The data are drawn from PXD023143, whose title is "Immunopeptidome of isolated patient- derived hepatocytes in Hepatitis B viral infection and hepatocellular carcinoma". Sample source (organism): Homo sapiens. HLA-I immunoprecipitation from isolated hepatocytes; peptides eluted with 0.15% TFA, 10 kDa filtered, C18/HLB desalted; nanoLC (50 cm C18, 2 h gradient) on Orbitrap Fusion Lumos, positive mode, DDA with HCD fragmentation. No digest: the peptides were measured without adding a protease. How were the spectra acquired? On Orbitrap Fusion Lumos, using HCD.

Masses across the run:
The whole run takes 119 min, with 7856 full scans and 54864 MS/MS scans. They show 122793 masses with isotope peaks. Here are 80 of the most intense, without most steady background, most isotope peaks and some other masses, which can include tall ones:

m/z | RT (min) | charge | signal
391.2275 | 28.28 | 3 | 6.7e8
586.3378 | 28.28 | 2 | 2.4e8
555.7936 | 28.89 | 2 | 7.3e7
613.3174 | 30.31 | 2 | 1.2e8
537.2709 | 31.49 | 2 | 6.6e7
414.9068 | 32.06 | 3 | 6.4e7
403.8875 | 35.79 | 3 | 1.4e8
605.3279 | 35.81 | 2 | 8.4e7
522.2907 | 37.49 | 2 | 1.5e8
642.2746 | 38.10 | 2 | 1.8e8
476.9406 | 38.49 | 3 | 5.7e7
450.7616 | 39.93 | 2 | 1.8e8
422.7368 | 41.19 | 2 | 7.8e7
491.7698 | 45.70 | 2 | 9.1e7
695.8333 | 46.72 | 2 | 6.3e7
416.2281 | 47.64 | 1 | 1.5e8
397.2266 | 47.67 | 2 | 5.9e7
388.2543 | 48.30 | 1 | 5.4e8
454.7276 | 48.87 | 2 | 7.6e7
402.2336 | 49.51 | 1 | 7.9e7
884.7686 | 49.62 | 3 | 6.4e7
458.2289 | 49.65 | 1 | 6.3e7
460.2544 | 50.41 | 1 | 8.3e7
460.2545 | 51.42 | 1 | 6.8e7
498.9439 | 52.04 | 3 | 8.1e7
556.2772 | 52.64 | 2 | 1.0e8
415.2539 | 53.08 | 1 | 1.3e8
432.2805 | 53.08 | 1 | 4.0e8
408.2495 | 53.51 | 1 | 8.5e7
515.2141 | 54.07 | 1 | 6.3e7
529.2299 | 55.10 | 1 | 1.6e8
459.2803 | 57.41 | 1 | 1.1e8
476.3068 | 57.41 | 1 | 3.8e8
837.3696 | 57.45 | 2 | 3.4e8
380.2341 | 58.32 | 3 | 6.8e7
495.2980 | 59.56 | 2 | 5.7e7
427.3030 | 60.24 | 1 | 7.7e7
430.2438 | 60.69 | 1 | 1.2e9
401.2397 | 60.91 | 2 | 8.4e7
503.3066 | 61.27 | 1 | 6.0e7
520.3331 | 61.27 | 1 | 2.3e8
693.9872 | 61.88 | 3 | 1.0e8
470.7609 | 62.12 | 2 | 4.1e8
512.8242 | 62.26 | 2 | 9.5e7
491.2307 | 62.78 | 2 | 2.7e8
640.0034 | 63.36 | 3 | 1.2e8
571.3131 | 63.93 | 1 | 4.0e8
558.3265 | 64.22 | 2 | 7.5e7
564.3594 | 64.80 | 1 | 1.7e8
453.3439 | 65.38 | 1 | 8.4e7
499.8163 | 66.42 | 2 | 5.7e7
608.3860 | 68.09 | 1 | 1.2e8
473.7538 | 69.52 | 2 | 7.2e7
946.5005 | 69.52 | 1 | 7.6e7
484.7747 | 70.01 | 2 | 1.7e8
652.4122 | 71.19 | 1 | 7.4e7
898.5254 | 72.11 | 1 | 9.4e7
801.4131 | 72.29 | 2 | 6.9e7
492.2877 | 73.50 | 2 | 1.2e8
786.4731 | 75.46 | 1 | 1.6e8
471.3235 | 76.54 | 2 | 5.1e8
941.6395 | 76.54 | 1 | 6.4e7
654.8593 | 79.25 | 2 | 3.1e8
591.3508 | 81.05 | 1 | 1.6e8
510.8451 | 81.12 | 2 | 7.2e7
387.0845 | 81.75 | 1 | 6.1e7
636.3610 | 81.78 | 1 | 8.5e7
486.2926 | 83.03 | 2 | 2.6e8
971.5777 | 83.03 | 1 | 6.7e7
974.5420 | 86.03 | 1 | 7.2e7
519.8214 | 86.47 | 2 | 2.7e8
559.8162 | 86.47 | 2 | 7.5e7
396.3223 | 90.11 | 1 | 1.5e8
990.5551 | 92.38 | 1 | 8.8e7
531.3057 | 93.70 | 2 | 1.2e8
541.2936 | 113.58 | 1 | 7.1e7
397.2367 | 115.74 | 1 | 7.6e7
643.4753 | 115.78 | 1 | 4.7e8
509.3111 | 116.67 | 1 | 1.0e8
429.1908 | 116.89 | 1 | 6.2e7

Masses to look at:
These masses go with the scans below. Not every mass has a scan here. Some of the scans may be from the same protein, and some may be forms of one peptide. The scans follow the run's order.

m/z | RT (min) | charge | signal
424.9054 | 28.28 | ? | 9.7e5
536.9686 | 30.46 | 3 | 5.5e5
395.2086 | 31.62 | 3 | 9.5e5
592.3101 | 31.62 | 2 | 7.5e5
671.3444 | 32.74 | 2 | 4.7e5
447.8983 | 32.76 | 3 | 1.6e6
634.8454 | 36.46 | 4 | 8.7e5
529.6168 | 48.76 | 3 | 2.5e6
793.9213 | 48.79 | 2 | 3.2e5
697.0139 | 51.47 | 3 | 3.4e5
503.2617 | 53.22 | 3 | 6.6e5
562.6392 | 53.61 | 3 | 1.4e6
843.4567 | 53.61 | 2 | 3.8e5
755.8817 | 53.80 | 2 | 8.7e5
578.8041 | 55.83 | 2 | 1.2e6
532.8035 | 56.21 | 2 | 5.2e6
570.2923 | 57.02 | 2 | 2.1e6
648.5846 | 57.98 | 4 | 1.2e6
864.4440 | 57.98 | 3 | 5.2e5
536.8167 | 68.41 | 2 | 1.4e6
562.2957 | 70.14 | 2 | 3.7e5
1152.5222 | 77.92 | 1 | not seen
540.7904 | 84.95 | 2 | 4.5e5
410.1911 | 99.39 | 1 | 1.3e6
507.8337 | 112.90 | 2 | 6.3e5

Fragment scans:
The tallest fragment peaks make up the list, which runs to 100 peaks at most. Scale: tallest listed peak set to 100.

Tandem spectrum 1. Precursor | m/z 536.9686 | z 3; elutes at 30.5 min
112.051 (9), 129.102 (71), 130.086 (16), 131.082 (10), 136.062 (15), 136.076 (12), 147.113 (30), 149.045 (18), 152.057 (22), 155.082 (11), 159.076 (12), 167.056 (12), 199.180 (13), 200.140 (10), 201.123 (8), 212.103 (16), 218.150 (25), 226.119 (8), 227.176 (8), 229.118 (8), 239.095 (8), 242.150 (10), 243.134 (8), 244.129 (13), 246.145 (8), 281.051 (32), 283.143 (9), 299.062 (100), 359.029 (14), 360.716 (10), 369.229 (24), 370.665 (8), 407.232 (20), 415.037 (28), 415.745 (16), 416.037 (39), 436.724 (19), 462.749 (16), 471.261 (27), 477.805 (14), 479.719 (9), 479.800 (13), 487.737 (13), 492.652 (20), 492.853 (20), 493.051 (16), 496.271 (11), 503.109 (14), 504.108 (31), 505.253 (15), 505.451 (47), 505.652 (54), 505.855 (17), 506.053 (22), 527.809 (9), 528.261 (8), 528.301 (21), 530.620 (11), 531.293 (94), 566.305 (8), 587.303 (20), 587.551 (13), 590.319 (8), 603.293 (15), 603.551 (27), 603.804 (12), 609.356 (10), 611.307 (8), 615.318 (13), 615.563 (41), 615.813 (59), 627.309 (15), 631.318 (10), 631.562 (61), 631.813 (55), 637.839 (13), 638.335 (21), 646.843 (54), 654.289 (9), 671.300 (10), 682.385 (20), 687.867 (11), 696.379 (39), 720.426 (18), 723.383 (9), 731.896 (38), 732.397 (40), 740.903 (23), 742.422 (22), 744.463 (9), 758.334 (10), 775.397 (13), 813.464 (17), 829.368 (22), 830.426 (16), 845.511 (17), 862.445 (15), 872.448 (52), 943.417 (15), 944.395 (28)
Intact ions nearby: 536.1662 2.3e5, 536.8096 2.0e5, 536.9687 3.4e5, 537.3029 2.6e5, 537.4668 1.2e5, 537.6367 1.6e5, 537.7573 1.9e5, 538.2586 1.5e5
Proposed peptides:
- KAYGRMGLALSSLNK (0.65)
Fragment ions: 147.113: y1; 131.082: y2 2+; 845.511: y8; 740.903: y14 2+; 200.140: b2; 731.896: b14 2+; 129.102: y1-H2O; 130.086: y1-NH3; 244.129: y2-NH3; 696.379: y13-H2O 2+; 566.305: b11-NH3 2+; 723.383: b14-NH3 2+; 136.076: immonium Y; 732.397: b14 2+ isotope

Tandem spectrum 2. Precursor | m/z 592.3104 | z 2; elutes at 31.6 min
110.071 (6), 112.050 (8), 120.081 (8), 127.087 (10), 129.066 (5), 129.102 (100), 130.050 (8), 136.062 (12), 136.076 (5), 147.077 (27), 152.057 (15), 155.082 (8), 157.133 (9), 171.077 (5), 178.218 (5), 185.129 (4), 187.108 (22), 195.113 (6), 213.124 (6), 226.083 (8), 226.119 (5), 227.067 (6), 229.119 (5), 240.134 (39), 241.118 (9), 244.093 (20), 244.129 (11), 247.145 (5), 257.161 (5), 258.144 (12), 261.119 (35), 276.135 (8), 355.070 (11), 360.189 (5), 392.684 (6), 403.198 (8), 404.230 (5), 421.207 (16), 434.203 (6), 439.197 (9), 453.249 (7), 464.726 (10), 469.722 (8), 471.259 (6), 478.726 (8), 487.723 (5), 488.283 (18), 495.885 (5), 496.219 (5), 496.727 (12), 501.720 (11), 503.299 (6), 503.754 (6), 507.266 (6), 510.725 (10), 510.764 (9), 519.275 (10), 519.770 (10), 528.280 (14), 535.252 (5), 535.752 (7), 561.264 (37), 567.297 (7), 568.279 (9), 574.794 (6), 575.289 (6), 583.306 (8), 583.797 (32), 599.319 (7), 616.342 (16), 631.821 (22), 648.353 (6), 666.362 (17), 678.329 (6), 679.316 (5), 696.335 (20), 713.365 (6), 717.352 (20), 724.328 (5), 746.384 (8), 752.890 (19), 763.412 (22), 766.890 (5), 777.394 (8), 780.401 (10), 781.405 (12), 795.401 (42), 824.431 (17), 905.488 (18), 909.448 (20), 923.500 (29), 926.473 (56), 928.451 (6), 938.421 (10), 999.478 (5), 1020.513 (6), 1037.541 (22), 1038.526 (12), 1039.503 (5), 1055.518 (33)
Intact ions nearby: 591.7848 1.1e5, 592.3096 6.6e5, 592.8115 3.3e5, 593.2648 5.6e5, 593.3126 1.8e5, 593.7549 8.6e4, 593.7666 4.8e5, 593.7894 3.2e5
Proposed peptides:
- KEYFQKVNQ (0.99)
Fragment ions: 147.077: y1; 261.119: y2; 360.189: y3; 488.283: y4; 616.342: y5; 763.412: y6; 926.473: y7; 1055.518: y8; 258.144: b2; 421.207: b3; 568.279: b4; 696.335: b5; 824.431: b6; 923.500: b7; 1037.541: b8; 519.275: b8 2+; 129.066: y1-H2O; 130.050: y1-NH3; 244.093: y2-NH3; 471.259: y4-NH3; 599.319: y5-NH3; 746.384: y6-NH3; 909.448: y7-NH3; 240.134: b2-H2O; 241.118: b2-NH3; 403.198: b3-H2O; 678.329: b5-H2O; 905.488: b7-H2O; 453.249: b7-H2O 2+; 1020.513: b8-NH3; 510.764: b8-NH3 2+; 583.306: prec-H2O 2+; 583.797: prec-NH3 2+; 257.161: internal-QK; 276.135: internal-FQ; 404.230: internal-FQK; 439.197: internal-YFQ; 503.299: internal-FQKV; 567.297: internal-YFQK; 120.081: immonium F; 136.076: immonium Y

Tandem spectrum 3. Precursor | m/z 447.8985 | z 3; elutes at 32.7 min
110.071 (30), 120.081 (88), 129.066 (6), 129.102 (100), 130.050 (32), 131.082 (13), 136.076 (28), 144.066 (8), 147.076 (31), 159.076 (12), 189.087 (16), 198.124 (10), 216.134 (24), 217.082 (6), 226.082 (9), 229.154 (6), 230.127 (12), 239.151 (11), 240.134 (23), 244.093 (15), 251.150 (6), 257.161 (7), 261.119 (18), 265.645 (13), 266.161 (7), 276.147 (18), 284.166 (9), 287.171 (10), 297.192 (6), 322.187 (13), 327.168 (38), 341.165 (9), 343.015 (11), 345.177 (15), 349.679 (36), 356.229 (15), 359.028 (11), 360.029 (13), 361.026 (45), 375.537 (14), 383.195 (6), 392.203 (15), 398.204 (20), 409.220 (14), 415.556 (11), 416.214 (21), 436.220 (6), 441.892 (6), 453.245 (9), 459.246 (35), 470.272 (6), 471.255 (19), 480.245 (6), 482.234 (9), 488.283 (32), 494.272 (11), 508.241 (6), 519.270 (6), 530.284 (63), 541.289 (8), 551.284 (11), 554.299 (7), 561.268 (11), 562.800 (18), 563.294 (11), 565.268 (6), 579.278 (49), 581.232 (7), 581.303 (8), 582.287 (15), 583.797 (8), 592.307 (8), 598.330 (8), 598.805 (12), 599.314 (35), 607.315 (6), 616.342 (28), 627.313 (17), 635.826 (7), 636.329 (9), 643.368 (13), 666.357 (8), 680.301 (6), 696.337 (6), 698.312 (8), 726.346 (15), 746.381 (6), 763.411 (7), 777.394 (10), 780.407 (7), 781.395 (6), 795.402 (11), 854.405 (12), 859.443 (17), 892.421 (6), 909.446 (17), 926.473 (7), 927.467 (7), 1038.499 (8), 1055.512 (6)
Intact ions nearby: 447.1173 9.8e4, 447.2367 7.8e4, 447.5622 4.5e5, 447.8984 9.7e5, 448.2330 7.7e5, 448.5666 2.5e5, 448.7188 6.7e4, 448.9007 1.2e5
Compared with scan 2, this peptide measures about 158.07 Da heavier. Recurring here: that scan's y1, y2, y4, y5, y6, y7 and y8. Shifted by that mass: scan 2's b2 to 416.214 (b4 here), b3 to 579.278 (b5 here), b4 to 726.346 (b6 here), b5 to 854.405 (b7 here).
Proposed peptides:
- ASKEYFQKVNQ (0.99)
Fragment ions: 147.076: y1; 261.119: y2; 488.283: y4; 616.342: y5; 763.411: y6; 926.473: y7; 1055.512: y8; 592.307: y9 2+; 635.826: y10 2+; 159.076: b2; 287.171: b3; 416.214: b4; 579.278: b5; 726.346: b6; 854.405: b7; 541.289: b9 2+; 129.066: y1-H2O; 130.050: y1-NH3; 244.093: y2-NH3; 470.272: y4-H2O; 471.255: y4-NH3; 599.314: y5-NH3; 746.381: y6-NH3; 909.446: y7-NH3; 1038.499: y8-NH3; 583.797: y9-NH3 2+; 627.313: y10-NH3 2+; 398.204: b4-H2O; 561.268: b5-H2O; 131.082: a2; 551.284: a5; 441.892: prec-H2O 3+; 327.168: internal-SKE-H2O; 345.177: internal-SKE; 356.229: internal-QKV; 508.241: internal-SKEY; 120.081: immonium F; 136.076: immonium Y; 636.329: y10 2+ isotope
Apparently also in the isolation window: DTHKSEIAHRF [z=3] - 217.082: b2; 322.187: y2; 459.246: y3; 482.234: b4; 530.284: y4; 643.368: y5; 698.312: b6; 859.443: y7

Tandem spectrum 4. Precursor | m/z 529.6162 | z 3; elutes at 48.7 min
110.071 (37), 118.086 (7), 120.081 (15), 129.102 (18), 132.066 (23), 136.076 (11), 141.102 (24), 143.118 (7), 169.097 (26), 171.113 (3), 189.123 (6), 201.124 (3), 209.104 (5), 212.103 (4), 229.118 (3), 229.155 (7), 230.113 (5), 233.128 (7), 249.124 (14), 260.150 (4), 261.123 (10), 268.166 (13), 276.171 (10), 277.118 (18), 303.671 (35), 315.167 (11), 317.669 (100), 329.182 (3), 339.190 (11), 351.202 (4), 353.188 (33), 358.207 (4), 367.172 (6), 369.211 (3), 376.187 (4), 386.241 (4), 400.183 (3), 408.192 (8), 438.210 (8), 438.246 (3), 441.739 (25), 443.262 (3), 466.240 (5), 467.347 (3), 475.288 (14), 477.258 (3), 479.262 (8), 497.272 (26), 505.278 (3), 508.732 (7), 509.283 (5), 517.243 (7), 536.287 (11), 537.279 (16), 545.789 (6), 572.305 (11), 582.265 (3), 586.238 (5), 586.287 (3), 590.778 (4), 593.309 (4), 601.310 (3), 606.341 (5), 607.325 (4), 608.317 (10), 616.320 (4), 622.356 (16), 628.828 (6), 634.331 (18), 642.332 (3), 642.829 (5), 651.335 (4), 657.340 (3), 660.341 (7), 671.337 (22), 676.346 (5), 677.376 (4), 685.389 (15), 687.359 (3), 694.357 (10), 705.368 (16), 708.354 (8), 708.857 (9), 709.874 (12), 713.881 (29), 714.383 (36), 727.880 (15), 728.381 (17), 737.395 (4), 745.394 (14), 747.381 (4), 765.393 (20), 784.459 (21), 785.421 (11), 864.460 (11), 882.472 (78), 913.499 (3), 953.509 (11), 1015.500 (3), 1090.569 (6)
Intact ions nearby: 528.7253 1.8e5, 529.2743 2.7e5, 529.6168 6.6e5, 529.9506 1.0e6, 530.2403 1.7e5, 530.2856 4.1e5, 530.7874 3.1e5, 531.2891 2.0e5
Proposed peptides:
- PAVTQHAPYFKGTAV (0.99)
Fragment ions: 118.086: y1; 189.123: y2; 475.288: y5; 622.356: y6; 785.421: y7; 882.472: y8; 441.739: y8 2+; 953.509: y9; 477.258: y9 2+; 1090.569: y10; 545.789: y10 2+; 660.341: y12 2+; 709.874: y13 2+; 745.394: y14 2+; 169.097: b2; 268.166: b3; 369.211: b4; 497.272: b5; 634.331: b6; 317.669: b6 2+; 705.368: b7; 353.188: b7 2+; 171.113: y2-H2O; 329.182: y4-H2O; 864.460: y8-H2O; 537.279: y10-NH3 2+; 601.310: y11-NH3 2+; 651.335: y12-H2O 2+; 351.202: b4-H2O; 479.262: b5-H2O; 616.320: b6-H2O; 687.359: b7-H2O; 141.102: a2; 606.341: a6; 677.376: a7; 201.124: internal-VT; 209.104: internal-HA; 212.103: internal-TQ-H2O; 230.113: internal-TQ; 233.128: internal-PY-CO; 261.123: internal-PY; 276.171: internal-FK; 358.207: internal-KGTA; 367.172: internal-TQH; 408.192: internal-PYF; 438.210: internal-TQHA; 466.240: internal-VTQH; 536.287: internal-PYFK; 593.309: internal-PYFKG; 694.357: internal-PYFKGT; 110.071: immonium H; 120.081: immonium F; 136.076: immonium Y

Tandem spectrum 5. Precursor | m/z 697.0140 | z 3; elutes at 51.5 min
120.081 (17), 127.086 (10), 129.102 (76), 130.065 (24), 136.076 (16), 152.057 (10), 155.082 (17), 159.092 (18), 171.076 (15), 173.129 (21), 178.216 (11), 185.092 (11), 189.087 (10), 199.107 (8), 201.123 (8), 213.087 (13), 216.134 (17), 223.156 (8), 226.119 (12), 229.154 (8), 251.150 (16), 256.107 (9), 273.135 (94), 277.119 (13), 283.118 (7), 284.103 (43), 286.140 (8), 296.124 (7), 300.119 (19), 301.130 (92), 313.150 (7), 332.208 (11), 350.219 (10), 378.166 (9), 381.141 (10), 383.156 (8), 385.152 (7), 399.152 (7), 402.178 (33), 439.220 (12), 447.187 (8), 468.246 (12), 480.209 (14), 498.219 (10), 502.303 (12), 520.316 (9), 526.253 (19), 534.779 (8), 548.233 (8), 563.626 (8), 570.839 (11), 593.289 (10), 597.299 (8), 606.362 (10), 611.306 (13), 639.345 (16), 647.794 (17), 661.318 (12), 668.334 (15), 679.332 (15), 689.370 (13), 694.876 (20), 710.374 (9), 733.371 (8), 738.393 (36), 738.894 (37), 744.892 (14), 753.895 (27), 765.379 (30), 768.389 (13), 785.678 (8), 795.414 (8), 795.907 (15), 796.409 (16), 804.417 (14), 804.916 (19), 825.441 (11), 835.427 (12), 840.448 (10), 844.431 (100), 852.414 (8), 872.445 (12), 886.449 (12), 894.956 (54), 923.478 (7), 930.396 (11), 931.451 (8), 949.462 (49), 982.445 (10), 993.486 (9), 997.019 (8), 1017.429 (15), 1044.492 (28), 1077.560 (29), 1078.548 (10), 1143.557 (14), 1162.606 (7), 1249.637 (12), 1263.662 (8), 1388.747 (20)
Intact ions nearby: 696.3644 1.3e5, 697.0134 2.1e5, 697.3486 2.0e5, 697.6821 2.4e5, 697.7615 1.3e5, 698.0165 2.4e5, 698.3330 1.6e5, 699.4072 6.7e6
Proposed peptides:
- NWTPDSPTIKPSPAASKEY (0.99)
Fragment ions: 439.220: y3; 526.253: y4; 765.379: y7; 852.414: y8; 949.462: y9; 1077.560: y10; 1388.747: y13; 694.876: y13 2+; 738.393: y14 2+; 795.907: y15 2+; 844.431: y16 2+; 894.956: y17 2+; 301.130: b2; 402.178: b3; 931.451: y9-H2O; 835.427: y16-H2O 2+; 886.449: y17-NH3 2+; 283.118: b2-H2O; 284.103: b2-NH3; 385.152: b3-NH3; 273.135: a2; 185.092: internal-SP; 199.107: internal-TP; 213.087: internal-PD; 216.134: internal-SK; 286.140: internal-SPT; 300.119: internal-PDS; 498.219: internal-PDSPT; 611.306: internal-PDSPTI; 136.076: immonium Y; 159.092: immonium W; 738.894: y14 2+ isotope; 796.409: y15 2+ isotope

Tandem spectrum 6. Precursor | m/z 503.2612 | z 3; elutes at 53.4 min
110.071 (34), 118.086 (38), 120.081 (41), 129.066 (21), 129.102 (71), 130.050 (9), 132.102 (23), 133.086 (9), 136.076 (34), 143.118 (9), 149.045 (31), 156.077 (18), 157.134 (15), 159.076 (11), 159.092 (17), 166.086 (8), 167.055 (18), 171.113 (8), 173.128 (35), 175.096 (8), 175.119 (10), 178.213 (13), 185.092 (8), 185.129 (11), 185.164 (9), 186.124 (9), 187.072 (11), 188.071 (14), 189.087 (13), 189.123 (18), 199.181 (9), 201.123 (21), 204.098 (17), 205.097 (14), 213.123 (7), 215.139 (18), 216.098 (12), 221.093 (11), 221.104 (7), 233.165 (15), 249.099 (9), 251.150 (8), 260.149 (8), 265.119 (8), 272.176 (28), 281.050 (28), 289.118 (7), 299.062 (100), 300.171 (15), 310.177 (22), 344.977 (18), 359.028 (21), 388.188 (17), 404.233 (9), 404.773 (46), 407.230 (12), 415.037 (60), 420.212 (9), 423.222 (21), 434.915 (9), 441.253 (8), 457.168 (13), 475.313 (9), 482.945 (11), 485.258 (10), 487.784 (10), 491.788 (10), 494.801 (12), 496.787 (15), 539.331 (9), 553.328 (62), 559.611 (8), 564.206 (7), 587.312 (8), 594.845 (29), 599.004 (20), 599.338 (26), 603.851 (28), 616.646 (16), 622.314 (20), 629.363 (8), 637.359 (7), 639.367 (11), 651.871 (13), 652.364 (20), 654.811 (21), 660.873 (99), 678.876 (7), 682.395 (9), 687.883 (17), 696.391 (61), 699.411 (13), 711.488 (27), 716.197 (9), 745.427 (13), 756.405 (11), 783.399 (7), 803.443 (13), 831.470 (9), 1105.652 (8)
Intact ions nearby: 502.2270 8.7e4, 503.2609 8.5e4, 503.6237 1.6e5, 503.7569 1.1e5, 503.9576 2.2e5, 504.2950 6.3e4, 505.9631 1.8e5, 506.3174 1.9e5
Proposed peptides: unidentified

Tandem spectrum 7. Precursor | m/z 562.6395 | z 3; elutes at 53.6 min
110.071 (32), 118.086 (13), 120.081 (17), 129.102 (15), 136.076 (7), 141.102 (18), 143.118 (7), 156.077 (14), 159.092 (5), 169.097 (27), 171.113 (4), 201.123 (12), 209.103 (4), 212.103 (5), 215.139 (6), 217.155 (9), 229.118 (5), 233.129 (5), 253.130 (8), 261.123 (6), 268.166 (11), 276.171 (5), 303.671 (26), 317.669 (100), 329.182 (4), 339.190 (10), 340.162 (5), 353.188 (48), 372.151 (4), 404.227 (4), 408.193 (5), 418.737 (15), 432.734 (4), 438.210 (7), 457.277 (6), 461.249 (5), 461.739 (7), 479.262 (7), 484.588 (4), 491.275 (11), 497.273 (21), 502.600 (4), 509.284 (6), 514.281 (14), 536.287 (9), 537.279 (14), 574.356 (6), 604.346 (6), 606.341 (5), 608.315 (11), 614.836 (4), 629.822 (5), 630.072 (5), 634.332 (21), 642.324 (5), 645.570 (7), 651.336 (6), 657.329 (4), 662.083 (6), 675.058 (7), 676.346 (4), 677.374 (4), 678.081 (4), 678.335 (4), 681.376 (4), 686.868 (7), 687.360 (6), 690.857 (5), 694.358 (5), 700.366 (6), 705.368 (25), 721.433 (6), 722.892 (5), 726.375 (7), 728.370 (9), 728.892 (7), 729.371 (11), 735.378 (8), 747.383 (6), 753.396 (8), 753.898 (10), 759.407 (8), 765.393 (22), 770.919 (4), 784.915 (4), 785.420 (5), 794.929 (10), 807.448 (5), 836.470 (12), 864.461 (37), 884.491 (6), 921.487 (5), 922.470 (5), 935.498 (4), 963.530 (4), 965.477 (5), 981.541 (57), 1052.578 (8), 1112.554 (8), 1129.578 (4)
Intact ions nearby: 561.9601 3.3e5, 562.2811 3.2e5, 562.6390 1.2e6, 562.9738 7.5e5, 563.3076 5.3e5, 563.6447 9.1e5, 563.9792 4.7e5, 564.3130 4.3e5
Against scan 4, this peptide measures about 99.07 Da heavier. Recurring here: scan 4's b2, b3, b5, b6, b6 2+, b7, b7 2+ and y1. Moved by the same mass, divided by the ion's charge: scan 4's y5 to 574.356 (y6 here), y7 to 884.491 (y8 here), y8 to 981.541 (y9 here), y8 2+ to 491.275 (y9 2+ here), y9 to 1052.578 (y10 here).
Proposed peptides:
- PAVTQHAPYFKGTAVV (0.99)
Fragment ions: 118.086: y1; 217.155: y2; 574.356: y6; 884.491: y8; 981.541: y9; 491.275: y9 2+; 1052.578: y10; 759.407: y14 2+; 794.929: y15 2+; 169.097: b2; 268.166: b3; 497.273: b5; 634.332: b6; 317.669: b6 2+; 705.368: b7; 353.188: b7 2+; 965.477: b9; 1112.554: b10; 735.378: b14 2+; 784.915: b15 2+; 963.530: y9-H2O; 479.262: b5-H2O; 687.360: b7-H2O; 690.857: b13-H2O 2+; 726.375: b14-H2O 2+; 141.102: a2; 677.374: a7; 143.118: internal-AV-CO; 171.113: internal-AV; 201.123: internal-VT; 209.103: internal-HA; 233.129: internal-PY-CO; 261.123: internal-PY; 276.171: internal-FK; 329.182: internal-VTQ; 408.193: internal-PYF; 438.210: internal-TQHA; 536.287: internal-PYFK; 694.358: internal-PYFKGT; 110.071: immonium H; 120.081: immonium F; 136.076: immonium Y; 785.420: b15 2+ isotope

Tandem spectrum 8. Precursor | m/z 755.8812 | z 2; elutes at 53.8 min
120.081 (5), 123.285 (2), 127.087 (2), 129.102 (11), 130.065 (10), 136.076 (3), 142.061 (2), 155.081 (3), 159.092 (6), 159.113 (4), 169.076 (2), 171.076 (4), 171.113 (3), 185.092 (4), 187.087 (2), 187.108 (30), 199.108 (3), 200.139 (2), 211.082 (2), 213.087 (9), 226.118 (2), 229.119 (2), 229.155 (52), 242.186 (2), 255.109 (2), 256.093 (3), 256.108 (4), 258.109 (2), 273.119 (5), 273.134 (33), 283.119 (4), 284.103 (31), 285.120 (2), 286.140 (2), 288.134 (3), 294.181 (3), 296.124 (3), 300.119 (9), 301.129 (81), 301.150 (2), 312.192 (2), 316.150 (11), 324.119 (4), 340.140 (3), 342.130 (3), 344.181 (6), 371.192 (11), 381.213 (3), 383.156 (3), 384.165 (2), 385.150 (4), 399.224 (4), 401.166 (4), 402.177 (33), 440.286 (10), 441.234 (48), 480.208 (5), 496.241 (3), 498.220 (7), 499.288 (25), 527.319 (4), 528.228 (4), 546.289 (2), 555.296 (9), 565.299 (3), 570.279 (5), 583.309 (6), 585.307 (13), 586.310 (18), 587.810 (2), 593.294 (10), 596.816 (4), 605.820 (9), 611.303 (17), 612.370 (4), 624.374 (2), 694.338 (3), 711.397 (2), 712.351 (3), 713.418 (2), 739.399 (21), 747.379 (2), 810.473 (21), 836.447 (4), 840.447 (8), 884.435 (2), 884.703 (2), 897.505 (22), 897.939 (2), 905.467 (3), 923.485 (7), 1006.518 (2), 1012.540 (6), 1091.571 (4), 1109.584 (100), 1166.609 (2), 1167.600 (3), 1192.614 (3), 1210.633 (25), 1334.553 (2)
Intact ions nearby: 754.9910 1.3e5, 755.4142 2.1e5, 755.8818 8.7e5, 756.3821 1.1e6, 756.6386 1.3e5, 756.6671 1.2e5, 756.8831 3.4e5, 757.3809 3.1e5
Relative to scan 5, the neutral mass is about 578.27 Da lighter. Shared peaks include scan 5's b2 and b3. Moved by the same mass, divided by the ion's charge: scan 5's y7 to 187.108 (y2 here), y9 to 371.192 (y4 here), y10 to 499.288 (y5 here), y13 to 810.473 (y8 here), y16 2+ to 555.296 (y11 2+ here).
Proposed peptides:
- NWTPDSPTIKPSPA (0.99)
Fragment ions: 187.108: y2; 371.192: y4; 499.288: y5; 612.370: y6; 713.418: y7; 810.473: y8; 897.505: y9; 1012.540: y10; 1109.584: y11; 555.296: y11 2+; 1210.633: y12; 605.820: y12 2+; 301.129: b2; 402.177: b3; 1091.571: y11-H2O; 546.289: y11-H2O 2+; 1192.614: y12-H2O; 596.816: y12-H2O 2+; 283.119: b2-H2O; 284.103: b2-NH3; 384.165: b3-H2O; 385.150: b3-NH3; 273.134: a2; 171.113: internal-TP-CO; 185.092: internal-SP; 199.108: internal-TP; 213.087: internal-PD; 242.186: internal-IK; 286.140: internal-SPT; 288.134: internal-WT; 294.181: internal-PTI-H2O; 300.119: internal-PDS; 312.192: internal-PTI; 399.224: internal-SPTI; 401.166: internal-TPDS; 440.286: internal-PTIK; 498.220: internal-PDSPT; 611.303: internal-PDSPTI; 624.374: internal-PTIKPS; 159.092: immonium W

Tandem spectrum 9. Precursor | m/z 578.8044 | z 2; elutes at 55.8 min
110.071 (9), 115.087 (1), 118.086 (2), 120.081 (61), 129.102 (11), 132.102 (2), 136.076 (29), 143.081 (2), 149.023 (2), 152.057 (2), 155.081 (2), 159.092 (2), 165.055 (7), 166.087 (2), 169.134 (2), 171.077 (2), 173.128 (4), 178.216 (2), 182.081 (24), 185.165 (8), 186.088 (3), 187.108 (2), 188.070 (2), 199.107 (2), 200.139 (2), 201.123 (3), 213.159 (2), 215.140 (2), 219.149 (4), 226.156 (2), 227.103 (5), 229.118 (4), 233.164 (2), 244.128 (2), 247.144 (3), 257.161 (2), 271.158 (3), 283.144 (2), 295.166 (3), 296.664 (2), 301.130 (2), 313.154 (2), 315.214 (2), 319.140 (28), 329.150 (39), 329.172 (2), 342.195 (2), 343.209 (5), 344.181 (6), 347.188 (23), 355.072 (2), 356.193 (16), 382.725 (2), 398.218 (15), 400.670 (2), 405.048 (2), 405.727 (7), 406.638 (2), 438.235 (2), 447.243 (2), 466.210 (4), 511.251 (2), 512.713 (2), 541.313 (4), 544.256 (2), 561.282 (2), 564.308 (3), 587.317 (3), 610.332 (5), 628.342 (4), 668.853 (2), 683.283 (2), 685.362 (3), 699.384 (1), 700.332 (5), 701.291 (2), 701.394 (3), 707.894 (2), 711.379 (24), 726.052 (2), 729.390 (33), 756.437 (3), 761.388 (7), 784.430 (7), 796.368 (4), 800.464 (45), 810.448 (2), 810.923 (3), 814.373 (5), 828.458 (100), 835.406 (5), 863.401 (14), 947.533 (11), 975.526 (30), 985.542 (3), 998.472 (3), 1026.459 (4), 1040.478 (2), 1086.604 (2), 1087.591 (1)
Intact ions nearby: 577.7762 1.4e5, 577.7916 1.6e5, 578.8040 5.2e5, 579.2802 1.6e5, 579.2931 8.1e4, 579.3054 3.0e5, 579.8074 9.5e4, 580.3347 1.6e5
Proposed peptides:
- RSVPTSTVFY (0.99)
Fragment ions: 182.081: y1; 329.150: y2; 343.209: b3; 541.313: b5; 271.158: b5 2+; 628.342: b6; 729.390: b7; 828.458: b8; 975.526: b9; 511.251: y4-H2O; 610.332: b6-H2O; 711.379: b7-H2O; 356.193: b7-H2O 2+; 810.448: b8-H2O; 405.727: b8-H2O 2+; 315.214: a3; 701.394: a7; 800.464: a8; 947.533: a9; 173.128: internal-TV-CO; 187.108: internal-SV; 199.107: internal-PT; 201.123: internal-TV; 219.149: internal-VF-CO; 247.144: internal-VF; 120.081: immonium F; 136.076: immonium Y

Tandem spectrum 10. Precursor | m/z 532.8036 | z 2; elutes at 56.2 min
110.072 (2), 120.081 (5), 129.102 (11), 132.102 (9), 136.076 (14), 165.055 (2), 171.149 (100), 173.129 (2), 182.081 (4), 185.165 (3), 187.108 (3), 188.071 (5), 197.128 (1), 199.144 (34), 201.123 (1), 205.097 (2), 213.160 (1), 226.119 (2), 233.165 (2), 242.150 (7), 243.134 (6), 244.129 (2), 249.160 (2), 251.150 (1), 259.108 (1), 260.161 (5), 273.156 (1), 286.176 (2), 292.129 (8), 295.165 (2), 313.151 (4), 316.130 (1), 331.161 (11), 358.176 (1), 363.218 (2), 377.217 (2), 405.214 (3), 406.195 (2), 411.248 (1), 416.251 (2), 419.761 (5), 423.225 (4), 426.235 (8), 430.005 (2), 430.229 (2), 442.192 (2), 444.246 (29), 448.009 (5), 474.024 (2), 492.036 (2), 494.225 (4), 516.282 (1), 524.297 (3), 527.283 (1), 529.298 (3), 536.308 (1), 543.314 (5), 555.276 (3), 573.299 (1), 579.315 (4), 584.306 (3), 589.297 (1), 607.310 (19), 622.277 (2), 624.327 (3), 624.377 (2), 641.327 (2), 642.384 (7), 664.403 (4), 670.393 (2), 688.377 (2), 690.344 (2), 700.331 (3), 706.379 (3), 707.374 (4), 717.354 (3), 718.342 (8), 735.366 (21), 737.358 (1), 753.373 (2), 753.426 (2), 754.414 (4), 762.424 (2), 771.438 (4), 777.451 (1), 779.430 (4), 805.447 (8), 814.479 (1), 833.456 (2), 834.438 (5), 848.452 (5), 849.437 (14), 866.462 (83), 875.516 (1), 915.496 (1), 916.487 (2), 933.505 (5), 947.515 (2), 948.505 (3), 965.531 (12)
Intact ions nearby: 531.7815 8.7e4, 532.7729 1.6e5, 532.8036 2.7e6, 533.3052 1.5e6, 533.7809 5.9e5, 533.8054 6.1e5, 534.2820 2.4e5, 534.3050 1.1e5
Proposed peptides:
- VVSDKIYQI (0.99)
Fragment ions: 132.102: y1; 260.161: y2; 423.225: y3; 536.308: y4; 664.403: y5; 779.430: y6; 866.462: y7; 965.531: y8; 199.144: b2; 286.176: b3; 529.298: b5; 642.384: b6; 805.447: b7; 933.505: b8; 242.150: y2-H2O; 243.134: y2-NH3; 405.214: y3-H2O; 406.195: y3-NH3; 848.452: y7-H2O; 849.437: y7-NH3; 947.515: y8-H2O; 948.505: y8-NH3; 624.377: b6-H2O; 915.496: b8-H2O; 171.149: a2; 777.451: a7; 187.108: internal-VS; 244.129: internal-DK; 292.129: internal-YQ; 313.151: internal-SDK-H2O; 331.161: internal-SDK; 430.229: internal-VSDK; 444.246: internal-SDKI; 136.076: immonium Y

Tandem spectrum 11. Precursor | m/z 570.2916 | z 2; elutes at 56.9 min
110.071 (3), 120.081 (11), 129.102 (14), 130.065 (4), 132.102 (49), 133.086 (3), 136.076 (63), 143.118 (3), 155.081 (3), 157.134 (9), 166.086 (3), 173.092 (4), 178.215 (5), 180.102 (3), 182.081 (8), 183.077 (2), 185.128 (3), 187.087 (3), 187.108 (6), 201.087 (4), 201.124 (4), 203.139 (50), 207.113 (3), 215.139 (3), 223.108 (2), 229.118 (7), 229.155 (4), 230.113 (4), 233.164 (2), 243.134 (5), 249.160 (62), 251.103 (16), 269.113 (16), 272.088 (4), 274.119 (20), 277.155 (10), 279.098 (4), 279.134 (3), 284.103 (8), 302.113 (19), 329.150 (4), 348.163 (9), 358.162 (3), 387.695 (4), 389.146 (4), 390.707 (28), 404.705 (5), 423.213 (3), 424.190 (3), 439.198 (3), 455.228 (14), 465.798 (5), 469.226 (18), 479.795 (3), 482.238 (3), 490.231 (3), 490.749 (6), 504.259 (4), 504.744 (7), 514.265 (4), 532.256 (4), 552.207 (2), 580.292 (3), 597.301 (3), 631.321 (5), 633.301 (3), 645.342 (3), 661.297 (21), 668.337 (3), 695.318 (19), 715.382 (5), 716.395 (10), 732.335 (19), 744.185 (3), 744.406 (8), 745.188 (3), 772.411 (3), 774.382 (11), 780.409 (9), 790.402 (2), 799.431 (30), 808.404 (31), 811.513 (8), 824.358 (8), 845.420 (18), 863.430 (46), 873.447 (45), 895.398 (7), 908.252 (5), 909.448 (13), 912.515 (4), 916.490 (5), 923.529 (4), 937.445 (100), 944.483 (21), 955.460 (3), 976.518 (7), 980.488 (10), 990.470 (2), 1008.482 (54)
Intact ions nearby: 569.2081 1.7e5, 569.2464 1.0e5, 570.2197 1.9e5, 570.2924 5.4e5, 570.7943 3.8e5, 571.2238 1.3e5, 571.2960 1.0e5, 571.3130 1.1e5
Proposed peptides:
- YIM(+15.99)RDLEAL (0.99)
Fragment ions: 132.102: y1; 203.139: y2; 716.395: y6; 863.430: y7; 976.518: y8; 277.155: b2; 424.190: b3; 580.292: b4; 695.318: b5; 348.163: b5 2+; 808.404: b6; 404.705: b6 2+; 937.445: b7; 469.226: b7 2+; 1008.482: b8; 504.744: b8 2+; 185.128: y2-H2O; 799.431: y7-CH4SO; 845.420: y7-H2O; 423.213: y7-H2O 2+; 912.515: y8-CH4SO; 631.321: b5-CH4SO; 744.406: b6-CH4SO; 873.447: b7-CH4SO; 944.483: b8-CH4SO; 990.470: b8-H2O; 249.160: a2; 780.409: a6; 909.448: a7; 980.488: a8; 173.092: internal-EA-CO; 183.077: internal-EA-H2O; 201.087: internal-EA; 201.124: internal-DL-CO; 215.139: internal-LE-CO; 229.118: internal-DL; 243.134: internal-LE; 358.162: internal-DLE; 514.265: internal-RDLE; 532.256: internal-IM(+15.99)RD; 136.076: immonium Y

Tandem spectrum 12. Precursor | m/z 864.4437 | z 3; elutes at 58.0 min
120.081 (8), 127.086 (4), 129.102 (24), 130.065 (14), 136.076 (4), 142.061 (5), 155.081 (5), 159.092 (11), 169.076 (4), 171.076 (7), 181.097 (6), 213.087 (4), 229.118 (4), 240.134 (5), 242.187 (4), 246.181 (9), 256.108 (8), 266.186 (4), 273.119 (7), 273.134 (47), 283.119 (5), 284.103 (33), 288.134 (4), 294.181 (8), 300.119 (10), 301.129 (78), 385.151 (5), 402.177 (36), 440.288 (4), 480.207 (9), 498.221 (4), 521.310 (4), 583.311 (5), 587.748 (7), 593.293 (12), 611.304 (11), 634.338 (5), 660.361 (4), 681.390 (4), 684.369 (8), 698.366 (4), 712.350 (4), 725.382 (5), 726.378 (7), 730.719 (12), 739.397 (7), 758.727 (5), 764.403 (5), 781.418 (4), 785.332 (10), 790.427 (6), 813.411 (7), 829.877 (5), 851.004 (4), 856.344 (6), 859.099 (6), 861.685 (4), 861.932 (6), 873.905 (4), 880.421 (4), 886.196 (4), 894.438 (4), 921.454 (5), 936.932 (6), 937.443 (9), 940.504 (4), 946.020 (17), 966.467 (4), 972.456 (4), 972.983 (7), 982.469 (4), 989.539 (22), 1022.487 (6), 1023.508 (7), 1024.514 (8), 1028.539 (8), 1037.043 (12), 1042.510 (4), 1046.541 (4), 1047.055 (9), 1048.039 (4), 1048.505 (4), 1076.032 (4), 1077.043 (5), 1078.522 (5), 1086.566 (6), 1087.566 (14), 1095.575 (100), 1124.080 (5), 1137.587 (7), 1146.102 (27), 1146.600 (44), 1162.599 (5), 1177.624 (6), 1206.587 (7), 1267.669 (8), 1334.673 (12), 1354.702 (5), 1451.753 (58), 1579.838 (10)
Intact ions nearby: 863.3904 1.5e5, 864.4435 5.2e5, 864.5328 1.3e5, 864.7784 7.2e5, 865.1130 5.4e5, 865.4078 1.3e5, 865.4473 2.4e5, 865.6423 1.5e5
Relative to scan 5, this peptide measures about 502.29 Da heavier. Recurring here: that scan's b2 and b3. Shifted by that mass: that scan's y4 to 1028.539 (y8 here), y7 to 1267.669 (y11 here), y8 to 1354.702 (y12 here), y9 to 1451.753 (y13 here), y10 to 1579.838 (y14 here).
Proposed peptides:
- NWTPDSPTIKPSPAASKEYFQKV (0.99)
Fragment ions: 246.181: y2; 521.310: y4; 684.369: y5; 813.411: y6; 1028.539: y8; 1267.669: y11; 634.338: y11 2+; 1354.702: y12; 1451.753: y13; 726.378: y13 2+; 1579.838: y14; 790.427: y14 2+; 946.020: y17 2+; 989.539: y18 2+; 1047.055: y19 2+; 1095.575: y20 2+; 730.719: y20 3+; 1146.102: y21 2+; 764.403: y21 3+; 301.129: b2; 402.177: b3; 781.418: y14-H2O 2+; 1086.566: y20-H2O 2+; 1137.587: y21-NH3 2+; 283.119: b2-H2O; 284.103: b2-NH3; 385.151: b3-NH3; 273.134: a2; 213.087: internal-PD; 240.134: internal-PAA; 242.187: internal-IK; 288.134: internal-WT; 300.119: internal-PDS; 440.288: internal-PTIK; 498.221: internal-PDSPT; 611.304: internal-PDSPTI; 120.081: immonium F; 136.076: immonium Y; 159.092: immonium W; 1146.600: y21 2+ isotope

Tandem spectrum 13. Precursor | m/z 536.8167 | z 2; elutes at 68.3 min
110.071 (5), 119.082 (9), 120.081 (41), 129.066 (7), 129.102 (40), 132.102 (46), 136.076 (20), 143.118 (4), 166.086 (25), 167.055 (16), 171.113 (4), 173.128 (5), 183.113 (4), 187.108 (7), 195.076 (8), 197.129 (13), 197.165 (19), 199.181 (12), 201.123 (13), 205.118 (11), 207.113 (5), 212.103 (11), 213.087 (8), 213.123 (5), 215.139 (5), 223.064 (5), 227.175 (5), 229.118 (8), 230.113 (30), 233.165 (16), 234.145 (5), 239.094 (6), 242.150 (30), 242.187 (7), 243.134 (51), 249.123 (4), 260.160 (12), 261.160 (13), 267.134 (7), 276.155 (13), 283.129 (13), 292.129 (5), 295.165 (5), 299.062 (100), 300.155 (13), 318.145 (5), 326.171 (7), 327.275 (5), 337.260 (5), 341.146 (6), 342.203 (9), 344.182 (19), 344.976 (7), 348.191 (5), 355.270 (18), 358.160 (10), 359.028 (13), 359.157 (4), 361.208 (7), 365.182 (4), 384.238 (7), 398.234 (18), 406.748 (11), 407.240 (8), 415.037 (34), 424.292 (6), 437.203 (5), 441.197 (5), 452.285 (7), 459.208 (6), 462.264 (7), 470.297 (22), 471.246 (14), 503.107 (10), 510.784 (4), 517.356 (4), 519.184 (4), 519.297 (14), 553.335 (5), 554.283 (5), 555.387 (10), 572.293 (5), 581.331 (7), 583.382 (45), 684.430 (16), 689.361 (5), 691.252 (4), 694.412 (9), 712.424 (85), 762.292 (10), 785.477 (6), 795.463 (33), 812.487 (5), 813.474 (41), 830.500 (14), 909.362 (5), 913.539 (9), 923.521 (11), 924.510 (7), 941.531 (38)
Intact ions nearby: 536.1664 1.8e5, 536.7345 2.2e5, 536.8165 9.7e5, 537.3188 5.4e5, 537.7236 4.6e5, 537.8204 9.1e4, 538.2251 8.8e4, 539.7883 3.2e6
Proposed peptides: no reliable match

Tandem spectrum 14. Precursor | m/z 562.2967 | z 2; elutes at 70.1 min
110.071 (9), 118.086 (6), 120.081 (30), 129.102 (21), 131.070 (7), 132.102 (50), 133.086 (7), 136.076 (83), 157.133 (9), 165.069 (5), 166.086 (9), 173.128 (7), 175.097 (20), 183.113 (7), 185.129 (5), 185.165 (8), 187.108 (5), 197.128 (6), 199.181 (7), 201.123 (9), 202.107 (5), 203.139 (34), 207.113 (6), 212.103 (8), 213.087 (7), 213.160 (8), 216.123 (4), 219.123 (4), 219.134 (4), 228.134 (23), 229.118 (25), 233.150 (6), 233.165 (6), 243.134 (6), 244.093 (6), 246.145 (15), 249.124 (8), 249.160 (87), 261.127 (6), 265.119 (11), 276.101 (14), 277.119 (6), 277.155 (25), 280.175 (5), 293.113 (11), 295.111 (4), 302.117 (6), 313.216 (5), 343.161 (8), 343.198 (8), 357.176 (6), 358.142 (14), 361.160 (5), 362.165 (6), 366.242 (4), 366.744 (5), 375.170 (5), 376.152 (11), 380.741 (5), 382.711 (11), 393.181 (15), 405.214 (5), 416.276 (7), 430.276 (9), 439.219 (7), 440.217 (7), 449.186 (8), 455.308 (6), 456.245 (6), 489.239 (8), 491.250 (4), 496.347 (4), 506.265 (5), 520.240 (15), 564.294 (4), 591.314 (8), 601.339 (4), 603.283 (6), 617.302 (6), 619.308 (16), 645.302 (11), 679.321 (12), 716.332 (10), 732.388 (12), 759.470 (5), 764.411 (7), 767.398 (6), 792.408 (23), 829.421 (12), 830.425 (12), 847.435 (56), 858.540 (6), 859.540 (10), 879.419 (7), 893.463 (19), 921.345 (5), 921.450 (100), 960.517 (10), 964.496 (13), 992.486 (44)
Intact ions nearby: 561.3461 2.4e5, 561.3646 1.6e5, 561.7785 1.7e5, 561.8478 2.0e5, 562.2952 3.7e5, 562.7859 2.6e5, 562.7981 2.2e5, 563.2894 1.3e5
Compared with scan 11, this peptide measures about 15.99 Da lighter. The peaks in common include scan 11's b2, y1 and y2. Moved by the same mass: scan 11's b4 to 564.294, b5 to 679.321, b6 to 792.408, b7 to 921.450, b8 to 992.486.
Proposed peptides:
- YIMRDLEAL (0.99)
Fragment ions: 132.102: y1; 203.139: y2; 847.435: y7; 960.517: y8; 277.155: b2; 564.294: b4; 679.321: b5; 792.408: b6; 921.450: b7; 992.486: b8; 185.129: y2-H2O; 829.421: y7-H2O; 249.160: a2; 764.411: a6; 964.496: a8; 201.123: internal-DL-CO; 229.118: internal-DL; 243.134: internal-LE; 136.076: immonium Y; 830.425: y7-H2O isotope

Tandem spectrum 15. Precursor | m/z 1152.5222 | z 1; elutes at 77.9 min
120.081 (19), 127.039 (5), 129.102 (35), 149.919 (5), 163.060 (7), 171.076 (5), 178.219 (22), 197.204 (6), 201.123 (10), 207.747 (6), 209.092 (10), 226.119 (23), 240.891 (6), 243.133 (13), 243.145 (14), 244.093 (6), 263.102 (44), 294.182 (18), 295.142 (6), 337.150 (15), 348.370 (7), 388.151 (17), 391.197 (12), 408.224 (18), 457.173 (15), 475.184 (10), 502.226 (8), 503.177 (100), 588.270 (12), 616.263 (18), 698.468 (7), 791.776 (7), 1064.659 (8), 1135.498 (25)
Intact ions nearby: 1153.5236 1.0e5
Proposed peptides:
- (-17.03)-QEFDLENKF (0.99)
Fragment ions: 294.182: y2; 408.224: y3; 388.151: b3; 503.177: b4; 616.263: b5; 475.184: a4; 588.270: a5; 1135.498: prec-NH3; 120.081: immonium F

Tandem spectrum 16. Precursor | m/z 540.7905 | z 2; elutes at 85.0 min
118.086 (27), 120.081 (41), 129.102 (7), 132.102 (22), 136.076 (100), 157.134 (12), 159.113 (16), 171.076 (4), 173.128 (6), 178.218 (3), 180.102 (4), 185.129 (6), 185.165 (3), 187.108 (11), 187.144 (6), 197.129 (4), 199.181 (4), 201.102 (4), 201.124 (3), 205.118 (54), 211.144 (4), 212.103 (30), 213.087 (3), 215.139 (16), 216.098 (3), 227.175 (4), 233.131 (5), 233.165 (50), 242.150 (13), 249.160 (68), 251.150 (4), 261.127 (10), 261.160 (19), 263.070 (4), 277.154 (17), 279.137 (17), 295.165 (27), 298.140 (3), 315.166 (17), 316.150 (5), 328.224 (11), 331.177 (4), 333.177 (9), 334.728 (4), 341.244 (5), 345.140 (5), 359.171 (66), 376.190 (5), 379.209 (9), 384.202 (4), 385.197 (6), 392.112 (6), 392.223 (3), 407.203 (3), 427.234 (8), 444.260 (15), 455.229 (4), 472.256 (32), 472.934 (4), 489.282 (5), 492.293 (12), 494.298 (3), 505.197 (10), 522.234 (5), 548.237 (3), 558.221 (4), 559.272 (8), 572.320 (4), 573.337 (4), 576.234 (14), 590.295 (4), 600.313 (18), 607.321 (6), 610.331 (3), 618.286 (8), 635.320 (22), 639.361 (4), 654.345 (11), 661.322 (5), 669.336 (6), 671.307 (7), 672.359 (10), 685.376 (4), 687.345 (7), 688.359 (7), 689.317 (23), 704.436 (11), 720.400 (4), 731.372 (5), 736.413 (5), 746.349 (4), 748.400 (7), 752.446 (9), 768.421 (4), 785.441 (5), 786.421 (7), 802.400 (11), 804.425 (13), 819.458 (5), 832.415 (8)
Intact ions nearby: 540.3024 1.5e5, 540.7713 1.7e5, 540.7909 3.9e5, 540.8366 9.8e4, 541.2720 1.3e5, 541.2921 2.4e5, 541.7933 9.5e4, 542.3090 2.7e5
Proposed peptides:
- YLPNFIQSV (0.99)
Fragment ions: 118.086: y1; 205.118: y2; 333.177: y3; 804.425: y7; 277.154: b2; 635.320: b5; 748.400: b6; 187.108: y2-H2O; 315.166: y3-H2O; 316.150: y3-NH3; 786.421: y7-H2O; 731.372: b6-NH3; 249.160: a2; 607.321: a5; 359.171: internal-PNF; 472.256: internal-LPNF; 600.313: internal-PNFIQ; 687.345: internal-PNFIQS; 120.081: immonium F; 136.076: immonium Y

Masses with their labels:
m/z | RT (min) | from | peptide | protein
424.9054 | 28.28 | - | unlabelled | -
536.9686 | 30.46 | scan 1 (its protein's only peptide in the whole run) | KAYGRMGLALSSLNK (uncertain) | SGTA, if the peptide is right (rests on one peptide)
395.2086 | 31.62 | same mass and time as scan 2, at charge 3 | KEYFQKVNQ | PRDX3
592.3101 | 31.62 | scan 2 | KEYFQKVNQ | PRDX3
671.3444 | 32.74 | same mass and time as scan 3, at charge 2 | ASKEYFQKVNQ | PRDX3
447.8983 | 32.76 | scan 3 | ASKEYFQKVNQ | PRDX3
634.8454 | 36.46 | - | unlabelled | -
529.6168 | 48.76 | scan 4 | PAVTQHAPYFKGTAV | PRDX3
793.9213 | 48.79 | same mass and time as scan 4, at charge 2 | PAVTQHAPYFKGTAV | PRDX3
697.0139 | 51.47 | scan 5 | NWTPDSPTIKPSPAASKEY | PRDX3
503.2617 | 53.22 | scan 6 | unlabelled | -
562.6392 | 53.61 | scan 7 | PAVTQHAPYFKGTAVV | PRDX3
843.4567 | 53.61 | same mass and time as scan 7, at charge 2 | PAVTQHAPYFKGTAVV | PRDX3
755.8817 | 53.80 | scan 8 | NWTPDSPTIKPSPA | PRDX3
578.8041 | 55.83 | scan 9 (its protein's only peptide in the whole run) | RSVPTSTVFY | TKT (rests on one peptide)
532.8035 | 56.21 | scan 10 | VVSDKIYQI | PGM5
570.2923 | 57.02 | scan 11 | YIM(+15.99)RDLEAL | PGM5
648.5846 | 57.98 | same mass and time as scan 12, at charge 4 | NWTPDSPTIKPSPAASKEYFQKV | PRDX3
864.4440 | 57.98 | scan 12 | NWTPDSPTIKPSPAASKEYFQKV | PRDX3
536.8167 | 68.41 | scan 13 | unlabelled | -
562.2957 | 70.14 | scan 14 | YIMRDLEAL | PGM5
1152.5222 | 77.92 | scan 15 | (-17.03)-QEFDLENKF | PGM5
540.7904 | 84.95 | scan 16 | YLPNFIQSV | PGM5
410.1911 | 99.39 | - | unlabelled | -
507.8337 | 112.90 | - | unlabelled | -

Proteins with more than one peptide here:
- Scans 2, 3, 4, 5, 7, 8 and 12: 7 peptides of Thioredoxin-dependent peroxide reductase, mitochondrial (PRDX3, P30048). These scans cover residues 63-78 and 232-256 of its 256 residues.
- Scans 10, 11, 14, 15 and 16: 4 peptides of Phosphoglucomutase-like protein 5 (PGM5, Q15124). These scans cover residues 40-48, 147-155, 178-186 and 445-453 of its 567 residues.